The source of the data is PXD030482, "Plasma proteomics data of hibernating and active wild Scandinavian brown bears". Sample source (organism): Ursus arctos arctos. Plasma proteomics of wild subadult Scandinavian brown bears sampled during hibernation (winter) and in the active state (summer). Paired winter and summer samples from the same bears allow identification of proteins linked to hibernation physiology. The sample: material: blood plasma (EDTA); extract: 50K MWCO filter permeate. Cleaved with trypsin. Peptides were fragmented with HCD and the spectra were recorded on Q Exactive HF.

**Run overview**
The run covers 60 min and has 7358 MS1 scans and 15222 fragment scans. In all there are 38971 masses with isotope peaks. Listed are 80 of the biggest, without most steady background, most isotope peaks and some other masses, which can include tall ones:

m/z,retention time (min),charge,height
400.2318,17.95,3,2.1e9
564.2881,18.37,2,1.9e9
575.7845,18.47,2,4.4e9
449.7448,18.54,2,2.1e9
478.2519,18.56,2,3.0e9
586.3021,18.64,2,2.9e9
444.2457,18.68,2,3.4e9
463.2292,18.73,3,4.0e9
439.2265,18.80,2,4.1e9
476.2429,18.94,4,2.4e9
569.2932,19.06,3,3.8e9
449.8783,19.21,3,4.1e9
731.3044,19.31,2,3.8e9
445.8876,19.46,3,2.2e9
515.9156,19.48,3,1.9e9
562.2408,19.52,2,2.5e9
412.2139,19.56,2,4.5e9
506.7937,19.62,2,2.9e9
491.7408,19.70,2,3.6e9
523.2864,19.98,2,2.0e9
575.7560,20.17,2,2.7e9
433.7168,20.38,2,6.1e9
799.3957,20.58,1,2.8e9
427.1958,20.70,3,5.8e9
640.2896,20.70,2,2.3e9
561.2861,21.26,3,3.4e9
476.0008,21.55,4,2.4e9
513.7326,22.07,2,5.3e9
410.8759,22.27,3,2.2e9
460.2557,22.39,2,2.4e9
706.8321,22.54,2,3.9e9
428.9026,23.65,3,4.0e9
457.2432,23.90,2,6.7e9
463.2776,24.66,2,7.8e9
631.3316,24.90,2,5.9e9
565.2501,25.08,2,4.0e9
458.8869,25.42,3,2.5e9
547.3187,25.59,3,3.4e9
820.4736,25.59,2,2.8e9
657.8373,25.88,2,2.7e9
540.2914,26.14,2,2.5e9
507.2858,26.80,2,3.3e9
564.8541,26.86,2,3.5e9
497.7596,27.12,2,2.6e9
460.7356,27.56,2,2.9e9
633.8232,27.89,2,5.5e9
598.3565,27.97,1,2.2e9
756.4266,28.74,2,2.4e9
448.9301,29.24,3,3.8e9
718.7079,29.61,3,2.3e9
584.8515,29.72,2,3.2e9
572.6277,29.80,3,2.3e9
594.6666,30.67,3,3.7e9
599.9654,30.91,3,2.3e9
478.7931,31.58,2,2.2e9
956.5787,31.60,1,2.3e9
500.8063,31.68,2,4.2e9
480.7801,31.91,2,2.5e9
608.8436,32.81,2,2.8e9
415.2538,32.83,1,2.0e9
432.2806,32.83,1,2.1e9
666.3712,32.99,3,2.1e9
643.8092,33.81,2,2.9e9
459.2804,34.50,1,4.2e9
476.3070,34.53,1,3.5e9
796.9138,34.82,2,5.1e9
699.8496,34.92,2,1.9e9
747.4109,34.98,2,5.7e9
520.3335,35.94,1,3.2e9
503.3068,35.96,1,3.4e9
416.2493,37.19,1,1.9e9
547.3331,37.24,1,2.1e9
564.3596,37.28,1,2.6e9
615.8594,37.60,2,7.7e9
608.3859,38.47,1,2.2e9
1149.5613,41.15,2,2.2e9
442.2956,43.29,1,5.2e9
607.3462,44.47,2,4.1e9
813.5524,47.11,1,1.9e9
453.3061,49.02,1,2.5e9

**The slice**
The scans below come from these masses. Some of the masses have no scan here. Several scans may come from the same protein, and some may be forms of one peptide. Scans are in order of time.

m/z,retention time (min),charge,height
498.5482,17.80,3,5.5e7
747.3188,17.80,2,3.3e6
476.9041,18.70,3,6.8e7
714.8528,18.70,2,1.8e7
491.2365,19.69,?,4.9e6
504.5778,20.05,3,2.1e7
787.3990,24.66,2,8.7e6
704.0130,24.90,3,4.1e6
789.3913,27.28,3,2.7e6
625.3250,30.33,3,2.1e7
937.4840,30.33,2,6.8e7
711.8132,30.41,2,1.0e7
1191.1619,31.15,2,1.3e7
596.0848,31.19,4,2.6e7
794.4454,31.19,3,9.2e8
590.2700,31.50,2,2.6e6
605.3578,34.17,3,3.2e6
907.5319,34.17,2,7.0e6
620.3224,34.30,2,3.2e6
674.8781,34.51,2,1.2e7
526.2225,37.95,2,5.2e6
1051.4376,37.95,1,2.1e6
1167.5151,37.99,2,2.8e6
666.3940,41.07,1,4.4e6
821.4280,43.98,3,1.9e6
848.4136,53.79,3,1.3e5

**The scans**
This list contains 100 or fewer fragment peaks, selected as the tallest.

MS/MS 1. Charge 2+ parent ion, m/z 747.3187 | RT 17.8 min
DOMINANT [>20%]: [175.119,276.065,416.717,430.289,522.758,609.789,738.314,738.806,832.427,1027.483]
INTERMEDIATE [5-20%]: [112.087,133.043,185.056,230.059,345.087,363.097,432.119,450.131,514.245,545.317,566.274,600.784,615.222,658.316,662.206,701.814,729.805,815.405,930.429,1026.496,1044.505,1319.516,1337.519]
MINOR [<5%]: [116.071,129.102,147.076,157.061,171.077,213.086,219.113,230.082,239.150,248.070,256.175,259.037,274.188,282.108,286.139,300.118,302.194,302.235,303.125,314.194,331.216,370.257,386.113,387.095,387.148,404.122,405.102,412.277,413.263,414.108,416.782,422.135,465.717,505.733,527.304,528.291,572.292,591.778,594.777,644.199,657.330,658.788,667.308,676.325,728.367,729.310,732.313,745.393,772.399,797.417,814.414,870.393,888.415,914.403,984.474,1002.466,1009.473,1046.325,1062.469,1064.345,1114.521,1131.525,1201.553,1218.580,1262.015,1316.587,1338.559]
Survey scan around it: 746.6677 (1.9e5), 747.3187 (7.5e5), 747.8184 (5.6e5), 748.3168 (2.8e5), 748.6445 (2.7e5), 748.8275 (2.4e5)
Possible sequences:
  C(cam)DSSPDSAEDVRR: near certain, 99%
Protein: Alpha-2-HS-glycoprotein (AHSG, A0A384D8Z2, Ursus maritimus)
Ions assigned: 112.087 imm. R-NH3, 133.043 a(1), 175.119 y(1), 213.086 int. PD, 248.070 a(2), 256.175 int. VR, 276.065 b(2), 282.108 int. SPD-H2O, 300.118 int. SPD, 314.194 y(2)-NH3, 331.216 y(2), 345.087 b(3)-H2O, 363.097 b(3), 412.277 y(3)-H2O, 413.263 y(3)-NH3, 416.717 y(7)²⁺, 422.135 a(4), 430.289 y(3), 432.119 b(4)-H2O, 450.131 b(4), 465.717 y(8)-NH3²⁺, 514.245 y(9)-NH3²⁺, 522.758 y(9)²⁺, 527.304 y(4)-H2O, 528.291 y(4)-NH3, 545.317 y(4), 566.274 y(10)²⁺, 600.784 y(11)-H2O²⁺, 609.789 y(11)²⁺, 615.222 int. PDSAED, 644.199 b(6)-H2O, 657.330 y(5)-NH3, 658.788 y(12)-NH3²⁺, 662.206 b(6), 667.308 y(12)²⁺, 728.367 y(6)-NH3, 738.314 parent-H2O²⁺, 738.806 parent-NH3²⁺, 745.393 y(6), 814.414 y(7)-H2O, 815.405 y(7)-NH3, 832.427 y(7), 930.429 y(8)-NH3, 1026.496 y(9)-H2O, 1027.483 y(9)-NH3, 1044.505 y(9), 1046.325 b(10)-H2O, 1064.345 b(10), 1114.521 y(10)-NH3, 1131.525 y(10), 1201.553 y(11)-NH3, 1218.580 y(11), 1316.587 y(12)-NH3, 1319.516 b(12)

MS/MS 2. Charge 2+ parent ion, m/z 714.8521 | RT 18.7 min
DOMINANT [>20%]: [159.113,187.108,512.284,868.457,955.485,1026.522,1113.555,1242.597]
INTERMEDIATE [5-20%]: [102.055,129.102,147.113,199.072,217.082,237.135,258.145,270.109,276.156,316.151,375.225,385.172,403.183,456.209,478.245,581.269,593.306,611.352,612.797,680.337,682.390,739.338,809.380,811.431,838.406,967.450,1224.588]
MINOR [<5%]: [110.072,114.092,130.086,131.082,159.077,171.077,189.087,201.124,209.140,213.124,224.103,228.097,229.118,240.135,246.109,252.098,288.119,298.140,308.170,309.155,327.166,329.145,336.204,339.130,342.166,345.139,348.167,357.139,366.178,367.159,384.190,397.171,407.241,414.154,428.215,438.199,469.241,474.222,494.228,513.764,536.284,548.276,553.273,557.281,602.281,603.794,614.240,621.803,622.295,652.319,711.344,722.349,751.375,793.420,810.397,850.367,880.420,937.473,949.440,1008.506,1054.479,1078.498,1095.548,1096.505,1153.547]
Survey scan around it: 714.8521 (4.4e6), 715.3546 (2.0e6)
Possible sequences:
  SVESASGEAVHVEK: near certain, 99%
Protein: Alpha-2-HS-glycoprotein (AHSG, A0A384D8Z2, Ursus maritimus)
Ions assigned: 102.055 imm. E, 110.072 imm. H, 129.102 y(1)-H2O, 130.086 y(1)-NH3, 131.082 int. SA-CO, 147.113 y(1), 159.077 int. SA, 159.113 a(2), 187.108 b(2), 189.087 int. ES-CO, 199.072 int. ES-H2O, 201.124 int. VE-CO, 209.140 int. VH-CO, 217.082 int. ES, 228.097 int. SAS-H2O, 229.118 int. VE, 237.135 int. VH, 246.109 int. SAS, 258.145 y(2)-H2O, 270.109 int. ESA-H2O, 276.156 y(2), 288.119 int. ESA, 298.140 b(3)-H2O, 308.170 int. AVH, 316.151 b(3), 336.204 int. VHV, 345.139 int. ASGE, 348.167 int. HVE-H2O, 366.178 int. HVE, 375.225 y(3), 385.172 b(4)-H2O, 403.183 b(4), 407.241 int. AVHV, 456.209 b(5)-H2O, 469.241 y(9)-H2O²⁺, 474.222 b(5), 478.245 y(9)²⁺, 512.284 y(4), 513.764 y(10)²⁺, 548.276 y(11)-H2O²⁺, 557.281 y(11)²⁺, 611.352 y(5), 612.797 y(12)-H2O²⁺, 621.803 y(12)²⁺, 682.390 y(6), 793.420 y(7)-H2O, 811.431 y(7), 868.457 y(8), 937.473 y(9)-H2O, 955.485 y(9), 1008.506 y(10)-H2O, 1026.522 y(10), 1054.479 b(11), 1095.548 y(11)-H2O, 1113.555 y(11), 1153.547 b(12), 1224.588 y(12)-H2O, 1242.597 y(12)

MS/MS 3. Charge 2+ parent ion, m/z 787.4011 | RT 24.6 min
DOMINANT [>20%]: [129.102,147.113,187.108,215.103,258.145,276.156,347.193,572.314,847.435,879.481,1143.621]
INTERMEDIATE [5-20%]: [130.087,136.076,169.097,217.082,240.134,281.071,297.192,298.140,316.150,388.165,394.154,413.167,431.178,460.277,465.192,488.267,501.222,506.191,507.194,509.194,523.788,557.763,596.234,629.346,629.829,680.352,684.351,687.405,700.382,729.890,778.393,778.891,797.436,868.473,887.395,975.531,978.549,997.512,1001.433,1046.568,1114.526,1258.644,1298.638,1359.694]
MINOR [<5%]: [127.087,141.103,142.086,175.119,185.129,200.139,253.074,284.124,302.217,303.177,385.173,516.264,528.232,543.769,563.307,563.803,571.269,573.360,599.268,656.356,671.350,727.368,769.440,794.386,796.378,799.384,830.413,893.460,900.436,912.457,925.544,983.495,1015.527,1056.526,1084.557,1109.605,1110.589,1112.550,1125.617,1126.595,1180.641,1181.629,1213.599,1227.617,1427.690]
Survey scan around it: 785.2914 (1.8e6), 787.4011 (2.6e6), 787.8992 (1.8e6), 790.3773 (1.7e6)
Possible sequences:
  DVTDPAKC(cam)NLLAEK: near certain, 99%
Protein: Alpha-2-HS-glycoprotein (AHSG, A0A384D8Z2, Ursus maritimus)
Ions assigned: 129.102 y(1)-H2O, 130.087 y(1)-NH3, 141.103 int. PA-CO, 147.113 y(1), 169.097 int. PA, 185.129 int. LA, 187.108 a(2), 200.139 int. AK, 215.103 b(2), 217.082 int. TD, 258.145 y(2)-H2O, 276.156 y(2), 284.124 int. DPA, 297.192 int. PAK, 298.140 b(3)-H2O, 316.150 b(3), 347.193 y(3), 385.173 int. TDPA, 388.165 int. C(cam)NL, 413.167 b(4)-H2O, 431.178 b(4), 460.277 y(4), 488.267 y(8)²⁺, 501.222 b(9)²⁺, 516.264 int. KC(cam)NL, 523.788 y(9)²⁺, 528.232 b(5), 557.763 b(10)²⁺, 563.307 y(10)-H2O²⁺, 563.803 y(10)-NH3²⁺, 571.269 a(6), 572.314 y(10)²⁺, 573.360 y(5), 599.268 b(6), 629.829 y(11)²⁺, 671.350 y(12)-H2O²⁺, 680.352 y(12)²⁺, 684.351 int. PAKC(cam)NL, 687.405 y(6), 727.368 b(7), 729.890 y(13)²⁺, 778.393 parent-H2O²⁺, 778.891 parent-NH3²⁺, 830.413 y(7)-NH3, 847.435 y(7), 887.395 b(8), 975.531 y(8), 1001.433 b(9), 1046.568 y(9), 1114.526 b(10), 1125.617 y(10)-H2O, 1126.595 y(10)-NH3, 1143.621 y(10), 1258.644 y(11), 1298.638 b(12), 1359.694 y(12), 1427.690 b(13)

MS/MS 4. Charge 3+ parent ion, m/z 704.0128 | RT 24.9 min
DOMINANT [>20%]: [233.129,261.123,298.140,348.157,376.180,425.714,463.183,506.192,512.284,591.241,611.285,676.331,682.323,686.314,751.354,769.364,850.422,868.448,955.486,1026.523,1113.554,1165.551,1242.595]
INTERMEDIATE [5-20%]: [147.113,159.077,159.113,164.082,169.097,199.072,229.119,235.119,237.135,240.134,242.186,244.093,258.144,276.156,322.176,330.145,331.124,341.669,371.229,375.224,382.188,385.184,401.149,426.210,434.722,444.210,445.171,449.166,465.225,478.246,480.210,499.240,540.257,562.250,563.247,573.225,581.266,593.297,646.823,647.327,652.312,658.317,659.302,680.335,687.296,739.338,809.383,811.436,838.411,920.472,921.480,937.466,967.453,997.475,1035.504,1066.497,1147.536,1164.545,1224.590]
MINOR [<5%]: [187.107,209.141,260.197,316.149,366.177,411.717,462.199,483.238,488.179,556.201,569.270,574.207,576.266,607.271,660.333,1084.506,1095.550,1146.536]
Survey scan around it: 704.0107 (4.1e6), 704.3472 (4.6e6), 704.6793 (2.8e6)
Relative to scan 2, this peptide measures about 681.33 Da heavier. Recurring here: scan 2's y(2), y(3), y(4), y(7), y(9), y(9)²⁺, y(10) and y(11). Moved by the same mass: that scan's b(3) to 997.475 (b(10) here), b(4) to 1084.506 (b(11) here).
Possible sequences:
  (+26)-HAFTGAASVESASGEAVHVEK: likely, 80%
Protein: Alpha-2-HS-glycoprotein (AHSG, A0A384D8Z2, Ursus maritimus), if the peptide is right
Ions assigned: 147.113 y(1), 159.077 int. TG, 159.113 int. SV-CO, 164.082 b(1), 169.097 int. SV-H2O, 187.107 int. SV, 209.141 int. VH-CO, 229.119 int. VE, 235.119 b(2), 237.135 int. VH, 258.144 y(2)-H2O, 276.156 y(2), 298.140 int. SVE-H2O, 316.149 int. SVE, 341.669 b(7)²⁺, 366.177 int. HVE, 375.224 y(3), 376.180 b(8)-H2O²⁺, 382.188 b(3), 385.184 b(8)²⁺, 425.714 b(9)-H2O²⁺, 434.722 b(9)²⁺, 465.225 b(4)-H2O, 478.246 y(9)²⁺, 483.238 b(4), 499.240 b(10)²⁺, 512.284 y(4), 540.257 b(5), 569.270 b(12)-H2O²⁺, 751.354 b(8)-H2O, 769.364 b(8), 811.436 y(7), 850.422 b(9)-H2O, 955.486 y(9), 997.475 b(10), 1026.523 y(10), 1066.497 b(11)-H2O, 1084.506 b(11), 1095.550 y(11)-H2O, 1113.554 y(11), 1224.590 y(12)-H2O

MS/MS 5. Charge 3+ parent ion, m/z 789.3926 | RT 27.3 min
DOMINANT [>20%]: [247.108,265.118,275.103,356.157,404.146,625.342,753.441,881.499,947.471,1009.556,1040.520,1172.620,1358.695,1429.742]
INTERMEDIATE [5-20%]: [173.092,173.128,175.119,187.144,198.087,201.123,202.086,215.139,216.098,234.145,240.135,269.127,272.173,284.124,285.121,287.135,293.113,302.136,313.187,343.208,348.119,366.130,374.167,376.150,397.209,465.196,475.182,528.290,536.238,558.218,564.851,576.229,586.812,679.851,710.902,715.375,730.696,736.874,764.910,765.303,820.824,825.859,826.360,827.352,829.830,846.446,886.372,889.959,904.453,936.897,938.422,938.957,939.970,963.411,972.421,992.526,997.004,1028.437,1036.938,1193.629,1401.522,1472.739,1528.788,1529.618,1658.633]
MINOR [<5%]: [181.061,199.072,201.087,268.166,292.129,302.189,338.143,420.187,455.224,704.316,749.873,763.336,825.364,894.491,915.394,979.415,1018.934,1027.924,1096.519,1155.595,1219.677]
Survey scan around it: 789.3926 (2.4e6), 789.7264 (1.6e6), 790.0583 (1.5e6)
Possible sequences:
  ASQSVS(fo)SYVAWYQQKPGQAPR: very likely, 85%
Protein: Ig-like domain-containing protein (A0A452TS96, Ursus maritimus)
Ions assigned: 175.119 y(1), 198.087 int. SQ-H2O, 216.098 int. SQ, 269.127 b(3)-H2O, 272.173 y(2), 284.124 int. SVS(fo)-H2O, 287.135 b(3), 292.129 int. YQ, 302.136 int. SVS(fo), 343.208 y(3), 348.119 int. S(fo)SY-H2O, 356.157 b(4)-H2O, 366.130 int. S(fo)SY, 374.167 b(4), 420.187 int. YQQ, 455.224 b(5)-H2O, 465.196 int. VS(fo)SY, 528.290 y(5), 586.812 y(10)²⁺, 625.342 y(6), 679.851 y(11)²⁺, 715.375 y(12)²⁺, 753.441 y(7), 764.910 y(13)²⁺, 846.446 y(14)²⁺, 881.499 y(8), 889.959 y(15)²⁺, 938.957 y(16)-NH3²⁺, 947.471 y(16)²⁺, 992.526 y(9)-NH3, 997.004 y(17)²⁺, 1009.556 y(9), 1040.520 y(18)²⁺, 1096.519 b(20)²⁺, 1155.595 y(10)-NH3, 1172.620 y(10), 1358.695 y(11), 1429.742 y(12), 1528.788 y(13)

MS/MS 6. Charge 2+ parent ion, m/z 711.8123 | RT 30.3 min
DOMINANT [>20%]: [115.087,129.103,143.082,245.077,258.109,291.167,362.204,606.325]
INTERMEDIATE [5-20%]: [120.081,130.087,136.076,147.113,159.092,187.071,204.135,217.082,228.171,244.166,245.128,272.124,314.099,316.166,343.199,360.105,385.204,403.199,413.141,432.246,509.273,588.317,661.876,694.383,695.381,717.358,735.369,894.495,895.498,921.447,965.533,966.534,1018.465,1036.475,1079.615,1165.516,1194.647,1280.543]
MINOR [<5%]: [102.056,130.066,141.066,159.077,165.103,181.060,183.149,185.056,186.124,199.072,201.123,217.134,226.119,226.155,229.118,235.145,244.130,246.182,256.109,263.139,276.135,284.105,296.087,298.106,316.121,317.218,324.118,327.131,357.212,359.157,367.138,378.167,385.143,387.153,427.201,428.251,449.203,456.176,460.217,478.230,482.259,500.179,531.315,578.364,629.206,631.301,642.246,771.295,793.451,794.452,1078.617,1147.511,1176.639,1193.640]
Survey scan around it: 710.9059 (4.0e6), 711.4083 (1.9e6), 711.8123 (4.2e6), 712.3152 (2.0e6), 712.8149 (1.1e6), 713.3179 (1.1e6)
Possible sequences:
  AADES(fo)WEPFASGK: very likely, 90%
Protein: Transthyretin (TTR, A0A384C416, Ursus maritimus)
Ions assigned: 102.056 imm. E, 115.087 a(2), 120.081 imm. F, 129.103 y(1)-H2O, 130.087 y(1)-NH3, 141.066 int. AS-H2O, 143.082 b(2), 147.113 y(1), 159.077 int. AS, 159.092 imm. W, 186.124 y(2)-H2O, 187.071 int. AD, 204.135 y(2), 217.082 int. DE-CO, 217.134 int. PF-CO, 245.077 int. DE, 245.128 int. PF, 258.109 b(3), 291.167 y(3), 316.166 int. PFA, 359.157 a(4), 360.105 int. DES(fo), 362.204 y(4), 387.153 b(4), 403.199 int. PFAS, 460.217 int. PFASG, 509.273 y(5), 588.317 y(6)-H2O, 606.325 y(6), 717.358 y(7)-H2O, 735.369 y(7), 921.447 y(8), 1018.465 y(9)-H2O, 1036.475 y(9), 1147.511 y(10)-H2O, 1165.516 y(10), 1280.543 y(11)

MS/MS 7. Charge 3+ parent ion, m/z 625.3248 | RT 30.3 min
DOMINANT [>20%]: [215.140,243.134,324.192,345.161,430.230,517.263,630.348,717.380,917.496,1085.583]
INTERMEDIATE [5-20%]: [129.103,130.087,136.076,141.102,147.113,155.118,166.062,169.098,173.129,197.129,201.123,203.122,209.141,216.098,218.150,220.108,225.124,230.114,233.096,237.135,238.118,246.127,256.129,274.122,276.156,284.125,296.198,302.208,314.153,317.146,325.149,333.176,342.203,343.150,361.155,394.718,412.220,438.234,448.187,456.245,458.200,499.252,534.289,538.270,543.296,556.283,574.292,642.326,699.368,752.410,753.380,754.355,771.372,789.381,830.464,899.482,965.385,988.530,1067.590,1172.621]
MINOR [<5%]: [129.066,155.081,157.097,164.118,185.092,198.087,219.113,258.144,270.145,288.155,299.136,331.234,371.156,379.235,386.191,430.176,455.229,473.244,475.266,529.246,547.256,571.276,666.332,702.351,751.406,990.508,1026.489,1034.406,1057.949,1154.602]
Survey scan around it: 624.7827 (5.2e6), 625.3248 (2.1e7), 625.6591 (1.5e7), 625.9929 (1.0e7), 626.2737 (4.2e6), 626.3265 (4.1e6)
Possible sequences:
  EIVMTQSPASLSLSPGEK: near certain, 99%
Protein: Ig-like domain-containing protein (A0A452TS96, Ursus maritimus)
Ions assigned: 129.103 y(1)-H2O, 130.087 y(1)-NH3, 141.102 int. PA-CO, 147.113 y(1), 155.081 int. PG, 157.097 int. SP-CO, 169.098 int. PA, 173.129 int. SL-CO, 185.092 int. SP, 198.087 int. QS-H2O, 201.123 int. SL, 215.140 a(2), 216.098 int. QS, 225.124 b(2)-H2O, 230.114 int. TQ, 233.096 int. MT, 238.118 int. SPA-H2O, 243.134 b(2), 256.129 int. SPA, 258.144 y(2)-H2O, 270.145 int. SLS-H2O, 276.156 y(2), 284.125 int. PGE, 288.155 int. SLS, 299.136 int. TQS-H2O, 317.146 int. TQS, 324.192 b(3)-H2O, 333.176 y(3), 342.203 b(3), 361.155 int. MTQ, 371.156 int. SPGE, 412.220 y(4)-H2O, 430.230 y(4), 448.187 int. MTQS, 455.229 b(4)-H2O, 456.245 int. PASLS, 473.244 b(4), 499.252 y(5)-H2O, 517.263 y(5), 534.289 y(11)-H2O²⁺, 543.296 y(11)²⁺, 556.283 b(5)-H2O, 574.292 b(5), 630.348 y(6), 642.326 y(13)-NH3²⁺, 699.368 y(7)-H2O, 702.351 b(6), 717.380 y(7), 771.372 b(7)-H2O, 789.381 b(7), 830.464 y(8), 899.482 y(9)-H2O, 917.496 y(9), 988.530 y(10), 1026.489 b(10)-H2O, 1085.583 y(11), 1154.602 y(12)-H2O, 1172.621 y(12)

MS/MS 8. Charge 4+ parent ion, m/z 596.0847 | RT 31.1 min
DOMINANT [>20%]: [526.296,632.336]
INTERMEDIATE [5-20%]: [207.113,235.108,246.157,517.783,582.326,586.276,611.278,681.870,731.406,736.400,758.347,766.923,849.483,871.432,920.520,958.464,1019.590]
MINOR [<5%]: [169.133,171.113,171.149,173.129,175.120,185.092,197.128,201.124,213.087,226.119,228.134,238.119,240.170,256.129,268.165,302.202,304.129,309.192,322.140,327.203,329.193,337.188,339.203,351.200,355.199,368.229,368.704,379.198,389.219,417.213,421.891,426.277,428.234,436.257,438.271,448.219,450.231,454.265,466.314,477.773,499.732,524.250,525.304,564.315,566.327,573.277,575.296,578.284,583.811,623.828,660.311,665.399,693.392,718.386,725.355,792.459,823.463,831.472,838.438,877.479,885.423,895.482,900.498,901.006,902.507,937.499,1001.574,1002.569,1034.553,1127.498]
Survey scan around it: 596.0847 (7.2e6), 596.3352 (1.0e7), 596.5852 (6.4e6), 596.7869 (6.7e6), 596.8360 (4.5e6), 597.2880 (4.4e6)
Possible sequences:
  GPTVVQPGIAVVPDPVLRPC(cam)PGR: near certain, 99%
Protein: Alpha-2-HS-glycoprotein (AHSG, A0A384D8Z2, Ursus maritimus)
Ions assigned: 169.133 int. VP-CO, 171.113 int. GI, 173.129 int. TV-CO, 175.120 y(1), 185.092 int. PD-CO, 197.128 int. VP, 201.124 int. TV, 213.087 int. PD, 226.119 int. QP, 228.134 a(3), 238.119 b(3)-H2O, 256.129 b(3), 268.165 int. PGI, 327.203 a(4), 329.193 y(3), 337.188 b(4)-H2O, 339.203 int. PGIA, 351.200 y(9)³⁺, 355.199 b(4), 421.891 y(11)³⁺, 428.234 y(7)²⁺, 436.257 b(5)-H2O, 438.271 int. PGIAV, 454.265 b(5), 466.314 int. PVLR, 477.773 y(8)²⁺, 517.783 y(9)-NH3²⁺, 525.304 int. PTVVQ, 526.296 y(9)²⁺, 564.315 b(6)-H2O, 575.296 y(10)-NH3²⁺, 582.326 b(6), 583.811 y(10)²⁺, 586.276 y(5), 623.828 y(11)-NH3²⁺, 632.336 y(11)²⁺, 681.870 y(12)²⁺, 718.386 b(8)-H2O, 725.355 y(6)-NH3, 731.406 y(13)²⁺, 736.400 b(8), 766.923 y(14)²⁺, 823.463 y(15)²⁺, 831.472 b(9)-H2O, 838.438 y(7)-NH3, 849.483 b(9), 900.498 y(17)²⁺, 901.006 y(17)²⁺ 13C, 902.507 b(10)-H2O, 920.520 b(10), 937.499 y(8)-NH3, 1001.574 b(11)-H2O, 1002.569 b(11)-NH3, 1019.590 b(11), 1034.553 y(9)-NH3

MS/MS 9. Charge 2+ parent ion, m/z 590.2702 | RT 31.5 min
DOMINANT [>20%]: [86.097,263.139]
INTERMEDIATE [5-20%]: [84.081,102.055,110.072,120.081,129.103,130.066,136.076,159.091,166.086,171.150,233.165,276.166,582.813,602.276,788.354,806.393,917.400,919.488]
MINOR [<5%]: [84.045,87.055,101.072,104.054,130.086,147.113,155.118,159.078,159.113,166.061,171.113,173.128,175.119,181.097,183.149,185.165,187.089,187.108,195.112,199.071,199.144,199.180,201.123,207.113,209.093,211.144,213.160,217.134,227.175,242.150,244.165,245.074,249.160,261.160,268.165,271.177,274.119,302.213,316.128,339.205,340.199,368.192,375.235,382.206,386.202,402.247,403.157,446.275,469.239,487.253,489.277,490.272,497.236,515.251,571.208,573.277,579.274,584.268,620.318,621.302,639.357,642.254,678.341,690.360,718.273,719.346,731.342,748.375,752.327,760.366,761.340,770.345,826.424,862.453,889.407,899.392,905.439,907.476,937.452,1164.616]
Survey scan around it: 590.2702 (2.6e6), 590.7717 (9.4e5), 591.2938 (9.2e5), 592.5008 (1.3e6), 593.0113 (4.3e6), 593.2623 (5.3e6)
Possible sequences:
  KAADESWEPF: near certain, 99%
Protein: Transthyretin (TTR, A0A384C416, Ursus maritimus)
Ions assigned: 84.045 imm. E-H2O, 84.081 imm. K-NH3, 102.055 imm. E, 120.081 imm. F, 159.091 imm. W, 166.086 y(1), 263.139 y(2), 271.177 b(3), 368.192 b(4)-H2O, 386.202 b(4), 487.253 a(5), 497.236 b(5)-H2O, 515.251 b(5), 584.268 b(6)-H2O, 602.276 b(6), 760.366 a(7), 770.345 b(7)-H2O, 788.354 b(7), 889.407 a(8), 899.392 b(8)-H2O, 917.400 b(8)

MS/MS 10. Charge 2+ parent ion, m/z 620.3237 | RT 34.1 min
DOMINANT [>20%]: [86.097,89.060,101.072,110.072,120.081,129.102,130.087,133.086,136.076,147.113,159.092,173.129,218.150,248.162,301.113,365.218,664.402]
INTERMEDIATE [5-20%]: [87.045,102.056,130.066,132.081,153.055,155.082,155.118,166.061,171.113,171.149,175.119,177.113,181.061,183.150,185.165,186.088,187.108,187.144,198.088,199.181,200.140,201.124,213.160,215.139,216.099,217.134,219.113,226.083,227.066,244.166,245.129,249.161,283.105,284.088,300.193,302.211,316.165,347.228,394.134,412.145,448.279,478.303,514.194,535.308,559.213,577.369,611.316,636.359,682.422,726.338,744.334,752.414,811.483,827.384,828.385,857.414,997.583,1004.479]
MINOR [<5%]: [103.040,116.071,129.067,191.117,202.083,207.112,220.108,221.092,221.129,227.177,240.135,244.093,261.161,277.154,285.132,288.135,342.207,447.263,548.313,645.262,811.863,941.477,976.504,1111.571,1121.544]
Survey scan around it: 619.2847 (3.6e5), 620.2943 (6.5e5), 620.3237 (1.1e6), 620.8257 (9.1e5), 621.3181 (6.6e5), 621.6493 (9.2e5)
Possible sequences:
  QDGQFSVLFAK: near certain, 99%
Protein: Alpha-2-HS-glycoprotein (AHSG, A0A384D8Z2, Ursus maritimus)
Ions assigned: 86.097 imm. L/I, 101.072 a(1), 120.081 imm. F, 129.102 y(1)-H2O, 130.087 y(1)-NH3, 147.113 y(1), 185.165 int. VL-CO, 186.088 int. GQ, 187.108 int. SV, 191.117 int. FA-CO, 200.140 y(2)-H2O, 201.124 y(2)-NH3, 213.160 int. VL, 216.099 a(2), 218.150 y(2), 219.113 int. FA, 226.083 b(2)-H2O, 227.066 b(2)-NH3, 244.093 b(2), 261.161 int. LF, 283.105 b(3)-H2O, 284.088 b(3)-NH3, 300.193 int. SVL, 301.113 b(3), 365.218 y(3), 412.145 b(4)-NH3, 447.263 int. FSVL, 478.303 y(4), 559.213 b(5)-NH3, 577.369 y(5), 611.316 parent-H2O²⁺, 645.262 b(6)-H2O, 664.402 y(6), 744.334 b(7)-H2O, 857.414 b(8)-H2O, 1004.479 b(9)-H2O, 1111.571 y(10)

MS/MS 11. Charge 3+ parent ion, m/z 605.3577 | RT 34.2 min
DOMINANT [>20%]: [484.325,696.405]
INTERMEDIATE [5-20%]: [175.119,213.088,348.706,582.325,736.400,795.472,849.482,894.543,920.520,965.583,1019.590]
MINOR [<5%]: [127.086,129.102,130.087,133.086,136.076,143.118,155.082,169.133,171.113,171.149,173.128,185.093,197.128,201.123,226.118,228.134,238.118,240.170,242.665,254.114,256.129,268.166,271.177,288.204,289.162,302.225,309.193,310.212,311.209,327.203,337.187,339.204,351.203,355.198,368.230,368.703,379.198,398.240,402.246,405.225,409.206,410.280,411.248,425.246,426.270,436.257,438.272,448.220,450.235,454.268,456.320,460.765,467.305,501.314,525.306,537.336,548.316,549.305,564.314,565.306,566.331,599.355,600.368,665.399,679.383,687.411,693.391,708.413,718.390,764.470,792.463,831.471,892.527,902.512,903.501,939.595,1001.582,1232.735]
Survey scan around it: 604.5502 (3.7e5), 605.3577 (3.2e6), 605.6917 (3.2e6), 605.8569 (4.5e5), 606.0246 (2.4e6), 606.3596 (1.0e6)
Relative to scan 8, the neutral mass is about 567.26 Da lighter. Recurring here: that scan's b(4), b(5), b(6), b(8), b(9), b(10), b(11) and y(1). Moved by the same mass, divided by the ion's charge: that scan's y(9)²⁺ to 242.665 (y(4)²⁺ here), y(11)²⁺ to 348.706 (y(6)²⁺ here), y(12)²⁺ to 398.240 (y(7)²⁺ here).
Possible sequences:
  GPTVVQPGIAVVPDPVLR: near certain, 99%
Protein: Alpha-2-HS-glycoprotein (AHSG, A0A384D8Z2, Ursus maritimus)
Ions assigned: 127.086 a(2), 143.118 int. GI-CO, 155.082 b(2), 169.133 int. VP-CO, 171.113 int. GI, 173.128 int. TV-CO, 175.119 y(1), 185.093 int. PD-CO, 197.128 int. VP, 201.123 int. TV, 213.088 int. PD, 226.118 int. QP, 228.134 a(3), 238.118 b(3)-H2O, 242.665 y(4)²⁺, 256.129 b(3), 268.166 int. PGI, 271.177 y(2)-NH3, 288.204 y(2), 310.212 int. PVL, 327.203 a(4), 337.187 b(4)-H2O, 339.204 int. PGIA, 348.706 y(6)²⁺, 355.198 b(4), 398.240 y(7)²⁺, 409.206 int. VPDP, 426.270 a(5), 436.257 b(5)-H2O, 438.272 int. PGIAV, 454.268 b(5), 484.325 y(4), 525.306 int. PTVVQ, 537.336 int. PGIAVV, 564.314 b(6)-H2O, 582.325 b(6), 599.355 y(5), 679.383 b(7), 696.405 y(6), 718.390 b(8)-H2O, 736.400 b(8), 795.472 y(7), 831.471 b(9)-H2O, 849.482 b(9), 892.527 a(10), 894.543 y(8), 902.512 b(10)-H2O, 903.501 b(10)-NH3, 920.520 b(10), 965.583 y(9), 1001.582 b(11)-H2O, 1019.590 b(11), 1232.735 y(12)

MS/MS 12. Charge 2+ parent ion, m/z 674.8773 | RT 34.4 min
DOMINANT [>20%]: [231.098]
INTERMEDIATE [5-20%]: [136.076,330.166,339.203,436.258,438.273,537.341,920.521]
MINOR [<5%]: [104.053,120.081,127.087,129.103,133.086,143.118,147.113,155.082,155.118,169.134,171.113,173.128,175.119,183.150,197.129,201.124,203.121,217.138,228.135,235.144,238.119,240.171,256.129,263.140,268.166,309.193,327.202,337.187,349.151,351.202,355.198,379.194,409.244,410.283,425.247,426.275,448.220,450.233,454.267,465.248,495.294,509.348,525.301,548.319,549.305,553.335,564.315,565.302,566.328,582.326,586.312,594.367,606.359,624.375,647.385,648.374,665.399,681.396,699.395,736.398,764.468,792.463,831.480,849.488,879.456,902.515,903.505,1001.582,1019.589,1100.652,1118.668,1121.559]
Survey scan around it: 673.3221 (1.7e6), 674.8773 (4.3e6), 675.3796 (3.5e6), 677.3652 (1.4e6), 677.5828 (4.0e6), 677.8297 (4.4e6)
Against scan 11, the neutral mass is about 465.31 Da lighter. Recurring here: that scan's b(3), b(4), b(5), b(6), b(8), b(9), b(10) and b(11). Shifted by that mass: scan 11's y(6) to 231.098 (y(2) here), y(7) to 330.166 (y(3) here).
Possible sequences:
  GPTVVQPGIAVVPD: near certain, 99%
Protein: Alpha-2-HS-glycoprotein (AHSG, A0A384D8Z2, Ursus maritimus)
Ions assigned: 127.087 a(2), 143.118 int. GI-CO, 155.082 b(2), 169.134 int. VP-CO, 171.113 int. GI, 173.128 int. TV-CO, 197.129 int. VP, 201.124 int. TV, 228.135 a(3), 231.098 y(2), 238.119 b(3)-H2O, 256.129 b(3), 268.166 int. PGI, 327.202 a(4), 330.166 y(3), 337.187 b(4)-H2O, 339.203 int. PGIA, 355.198 b(4), 426.275 a(5), 436.258 b(5)-H2O, 438.273 int. PGIAV, 454.267 b(5), 525.301 int. PTVVQ, 537.341 int. PGIAVV, 564.315 b(6)-H2O, 565.302 b(6)-NH3, 582.326 b(6), 736.398 b(8), 831.480 b(9)-H2O, 849.488 b(9), 902.515 b(10)-H2O, 920.521 b(10), 1001.582 b(11)-H2O, 1019.589 b(11), 1100.652 b(12)-H2O, 1118.668 b(12)

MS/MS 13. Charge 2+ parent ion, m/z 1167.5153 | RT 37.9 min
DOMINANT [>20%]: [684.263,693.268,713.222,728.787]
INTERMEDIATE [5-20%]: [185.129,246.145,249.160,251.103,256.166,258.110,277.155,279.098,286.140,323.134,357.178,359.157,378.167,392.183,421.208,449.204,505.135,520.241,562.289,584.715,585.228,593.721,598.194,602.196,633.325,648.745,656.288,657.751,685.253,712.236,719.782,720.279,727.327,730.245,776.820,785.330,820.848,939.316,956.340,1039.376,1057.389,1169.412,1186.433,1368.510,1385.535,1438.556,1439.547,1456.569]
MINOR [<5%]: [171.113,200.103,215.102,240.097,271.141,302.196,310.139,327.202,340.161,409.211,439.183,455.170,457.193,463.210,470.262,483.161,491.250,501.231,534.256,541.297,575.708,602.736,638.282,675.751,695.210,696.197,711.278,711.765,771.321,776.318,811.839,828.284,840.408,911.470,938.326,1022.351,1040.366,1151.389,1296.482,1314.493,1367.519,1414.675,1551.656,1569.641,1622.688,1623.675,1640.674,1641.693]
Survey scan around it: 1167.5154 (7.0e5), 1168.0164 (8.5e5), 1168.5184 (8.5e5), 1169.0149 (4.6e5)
Possible sequences:
  QPNC(cam)DDPETEQAALAAVDYIN: near certain, 99%
Protein: Alpha-2-HS-glycoprotein (AHSG, A0A384D8Z2, Ursus maritimus)
Ions assigned: 246.145 y(2), 256.166 int. AAL, 271.141 int. QAA, 286.140 int. AVD, 323.134 b(3)-NH3, 327.202 int. AALA, 340.161 b(3), 357.178 int. AAVD, 359.157 int. TEQ, 378.167 int. VDY, 392.183 y(3)-NH3, 409.211 y(3), 449.204 int. AVDY, 457.193 int. PETE, 483.161 b(4)-NH3, 491.250 int. VDYI, 505.135 int. NC(cam)DD, 598.194 b(5)-NH3, 656.288 int. PETEQA, 712.236 b(6)-H2O, 713.222 b(6)-NH3, 730.245 b(6), 938.326 b(8)-H2O, 939.316 b(8)-NH3, 956.340 b(8), 1039.376 b(9)-H2O, 1040.366 b(9)-NH3, 1057.389 b(9), 1169.412 b(10)-NH3, 1186.433 b(10), 1296.482 b(11)-H2O, 1314.493 b(11), 1367.519 b(12)-H2O, 1368.510 b(12)-NH3, 1385.535 b(12), 1438.556 b(13)-H2O, 1439.547 b(13)-NH3, 1456.569 b(13), 1551.656 b(14)-H2O, 1569.641 b(14), 1622.688 b(15)-H2O, 1623.675 b(15)-NH3, 1640.674 b(15)

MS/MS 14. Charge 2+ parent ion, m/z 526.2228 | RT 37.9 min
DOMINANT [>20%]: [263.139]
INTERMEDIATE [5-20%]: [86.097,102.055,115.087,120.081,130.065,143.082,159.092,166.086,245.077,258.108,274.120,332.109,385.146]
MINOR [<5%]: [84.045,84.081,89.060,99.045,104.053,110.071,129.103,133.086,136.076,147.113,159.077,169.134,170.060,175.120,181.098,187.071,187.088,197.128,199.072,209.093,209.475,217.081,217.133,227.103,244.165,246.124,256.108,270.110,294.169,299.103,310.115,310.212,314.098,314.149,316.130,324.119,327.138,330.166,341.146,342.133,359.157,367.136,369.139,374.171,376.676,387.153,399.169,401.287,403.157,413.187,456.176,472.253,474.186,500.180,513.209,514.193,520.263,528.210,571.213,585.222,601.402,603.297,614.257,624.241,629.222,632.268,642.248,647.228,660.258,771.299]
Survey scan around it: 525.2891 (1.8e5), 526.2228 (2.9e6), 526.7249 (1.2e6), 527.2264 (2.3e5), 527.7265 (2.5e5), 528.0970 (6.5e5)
Against scan 9, this peptide measures about 128.09 Da lighter. Shared peaks include that scan's y(1) and y(2). Shifted by that mass: that scan's b(3) to 143.082 (b(2) here), b(4) to 258.108 (b(3) here), b(5) to 387.153 (b(4) here), b(6) to 474.186 (b(5) here), b(7) to 660.258 (b(6) here).
Possible sequences:
  AADESWEPF: near certain, 99%
Protein: Transthyretin (TTR, A0A384C416, Ursus maritimus)
Ions assigned: 84.045 imm. E-H2O, 102.055 imm. E, 115.087 a(2), 120.081 imm. F, 143.082 b(2), 159.077 int. AD-CO, 159.092 imm. W, 166.086 y(1), 187.071 int. AD, 199.072 int. ES-H2O, 209.093 int. EP-H2O, 217.081 int. ES, 227.103 int. EP, 245.077 int. DE, 246.124 int. SW-CO, 256.108 int. SW-H2O, 258.108 b(3), 263.139 y(2), 274.120 int. SW, 314.098 int. DES-H2O, 316.130 int. WE, 332.109 int. DES, 359.157 a(4), 369.139 b(4)-H2O, 374.171 y(3)-H2O, 387.153 b(4), 456.176 b(5)-H2O, 474.186 b(5), 632.268 a(6), 642.248 b(6)-H2O, 660.258 b(6), 771.299 b(7)-H2O

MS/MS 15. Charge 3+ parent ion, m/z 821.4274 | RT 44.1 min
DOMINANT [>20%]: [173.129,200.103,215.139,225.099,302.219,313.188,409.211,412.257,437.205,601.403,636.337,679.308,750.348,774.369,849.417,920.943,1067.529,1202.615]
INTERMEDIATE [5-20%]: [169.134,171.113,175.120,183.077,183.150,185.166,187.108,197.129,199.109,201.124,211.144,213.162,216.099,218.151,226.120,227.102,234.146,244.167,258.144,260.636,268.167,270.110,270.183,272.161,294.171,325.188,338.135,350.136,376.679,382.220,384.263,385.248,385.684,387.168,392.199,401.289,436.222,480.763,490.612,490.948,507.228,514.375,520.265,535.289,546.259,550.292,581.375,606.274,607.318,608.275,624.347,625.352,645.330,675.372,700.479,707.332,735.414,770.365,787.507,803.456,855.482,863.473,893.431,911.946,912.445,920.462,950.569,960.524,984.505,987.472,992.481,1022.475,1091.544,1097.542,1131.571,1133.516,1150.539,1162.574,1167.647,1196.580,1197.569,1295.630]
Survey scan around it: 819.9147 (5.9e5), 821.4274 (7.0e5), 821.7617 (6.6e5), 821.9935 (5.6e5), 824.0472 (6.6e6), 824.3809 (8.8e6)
Possible sequences:
  AQLVPLPPSTYVEFAVAATDCAAK: near certain, 99%
Protein: Alpha-2-HS-glycoprotein (AHSG, A0A384D8Z2, Ursus maritimus)
Ions assigned: 183.077 b(2)-NH3, 200.103 b(2), 201.124 y(2)-NH3, 218.151 y(2), 272.161 y(3)-NH3, 313.188 b(3), 384.263 a(4), 392.199 y(4), 412.257 b(4), 507.228 y(5), 546.259 int. PPSTY, 608.275 y(6), 645.330 int. PPSTYV, 679.308 y(7), 750.348 y(8), 849.417 y(9), 911.946 y(18)-H2O²⁺, 912.445 y(18)-NH3²⁺, 920.462 y(10), 920.943 y(18)²⁺, 1067.529 y(11), 1167.647 b(11), 1196.580 y(12), 1295.630 y(13)

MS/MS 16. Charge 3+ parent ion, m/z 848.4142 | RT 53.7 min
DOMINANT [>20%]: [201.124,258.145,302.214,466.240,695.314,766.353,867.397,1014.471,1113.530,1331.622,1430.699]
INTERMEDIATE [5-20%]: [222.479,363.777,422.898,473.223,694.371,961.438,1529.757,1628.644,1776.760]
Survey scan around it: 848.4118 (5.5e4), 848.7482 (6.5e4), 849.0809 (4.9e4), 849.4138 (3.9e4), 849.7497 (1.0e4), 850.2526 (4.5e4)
Possible sequences:
  SLGISPFHEYAEVVFTANDSGFR: very likely, 90%
Protein: Transthyretin (TTR, A0A384C416, Ursus maritimus)
Ions assigned: 201.124 b(2), 258.145 b(3), 466.240 y(4), 695.314 y(6), 766.353 y(7), 867.397 y(8), 1014.471 y(9), 1113.530 y(10), 1331.622 b(12), 1430.699 b(13), 1529.757 b(14)

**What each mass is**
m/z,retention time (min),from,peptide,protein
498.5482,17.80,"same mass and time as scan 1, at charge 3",C(cam)DSSPDSAEDVRR,AHSG
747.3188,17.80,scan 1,C(cam)DSSPDSAEDVRR,AHSG
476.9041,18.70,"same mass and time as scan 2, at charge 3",SVESASGEAVHVEK,AHSG
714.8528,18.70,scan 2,SVESASGEAVHVEK,AHSG
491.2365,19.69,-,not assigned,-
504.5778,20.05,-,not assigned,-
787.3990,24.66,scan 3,DVTDPAKC(cam)NLLAEK,AHSG
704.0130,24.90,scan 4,(+26)-HAFTGAASVESASGEAVHVEK (uncertain),"AHSG, if the peptide is right"
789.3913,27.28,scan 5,ASQSVS(fo)SYVAWYQQKPGQAPR,Ig-like domain-containing protein (A0A452TS96)
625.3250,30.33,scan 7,EIVMTQSPASLSLSPGEK,Ig-like domain-containing protein (A0A452TS96)
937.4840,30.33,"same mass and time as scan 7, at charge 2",EIVMTQSPASLSLSPGEK,Ig-like domain-containing protein (A0A452TS96)
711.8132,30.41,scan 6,AADES(fo)WEPFASGK,TTR
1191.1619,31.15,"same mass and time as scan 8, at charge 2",GPTVVQPGIAVVPDPVLRPC(cam)PGR,AHSG
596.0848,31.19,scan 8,GPTVVQPGIAVVPDPVLRPC(cam)PGR,AHSG
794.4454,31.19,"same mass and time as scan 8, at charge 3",GPTVVQPGIAVVPDPVLRPC(cam)PGR,AHSG
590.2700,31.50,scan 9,KAADESWEPF,TTR
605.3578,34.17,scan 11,GPTVVQPGIAVVPDPVLR,AHSG
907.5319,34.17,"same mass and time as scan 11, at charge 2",GPTVVQPGIAVVPDPVLR,AHSG
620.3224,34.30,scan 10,QDGQFSVLFAK,AHSG
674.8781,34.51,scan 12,GPTVVQPGIAVVPD,AHSG
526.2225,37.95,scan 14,AADESWEPF,TTR
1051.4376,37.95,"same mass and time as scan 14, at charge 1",AADESWEPF,TTR
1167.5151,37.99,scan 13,QPNC(cam)DDPETEQAALAAVDYIN,AHSG
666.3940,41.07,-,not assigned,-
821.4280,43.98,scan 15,AQLVPLPPSTYVEFAVAATDCAAK,AHSG
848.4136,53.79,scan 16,SLGISPFHEYAEVVFTANDSGFR,TTR

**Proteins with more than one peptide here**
- Scans 1, 2, 3, 8, 10, 11, 12, 13 and 15: 9 peptides of Alpha-2-HS-glycoprotein (AHSG, A0A384D8Z2, Ursus maritimus). These scans cover residues 29-49, 121-144, 188-225 and 322-358 of its 364 residues. Scan 4 may belong here too.
- Scans 5 and 7: 2 peptides of Ig-like domain-containing protein (A0A452TS96, Ursus maritimus). These scans cover residues 1-18 and 25-45 of its 97 residues.
- Scans 6, 9, 14 and 16: 4 peptides of Transthyretin (TTR, A0A384C416, Ursus maritimus). These scans cover residues 55-68 and 101-123 of its 147 residues.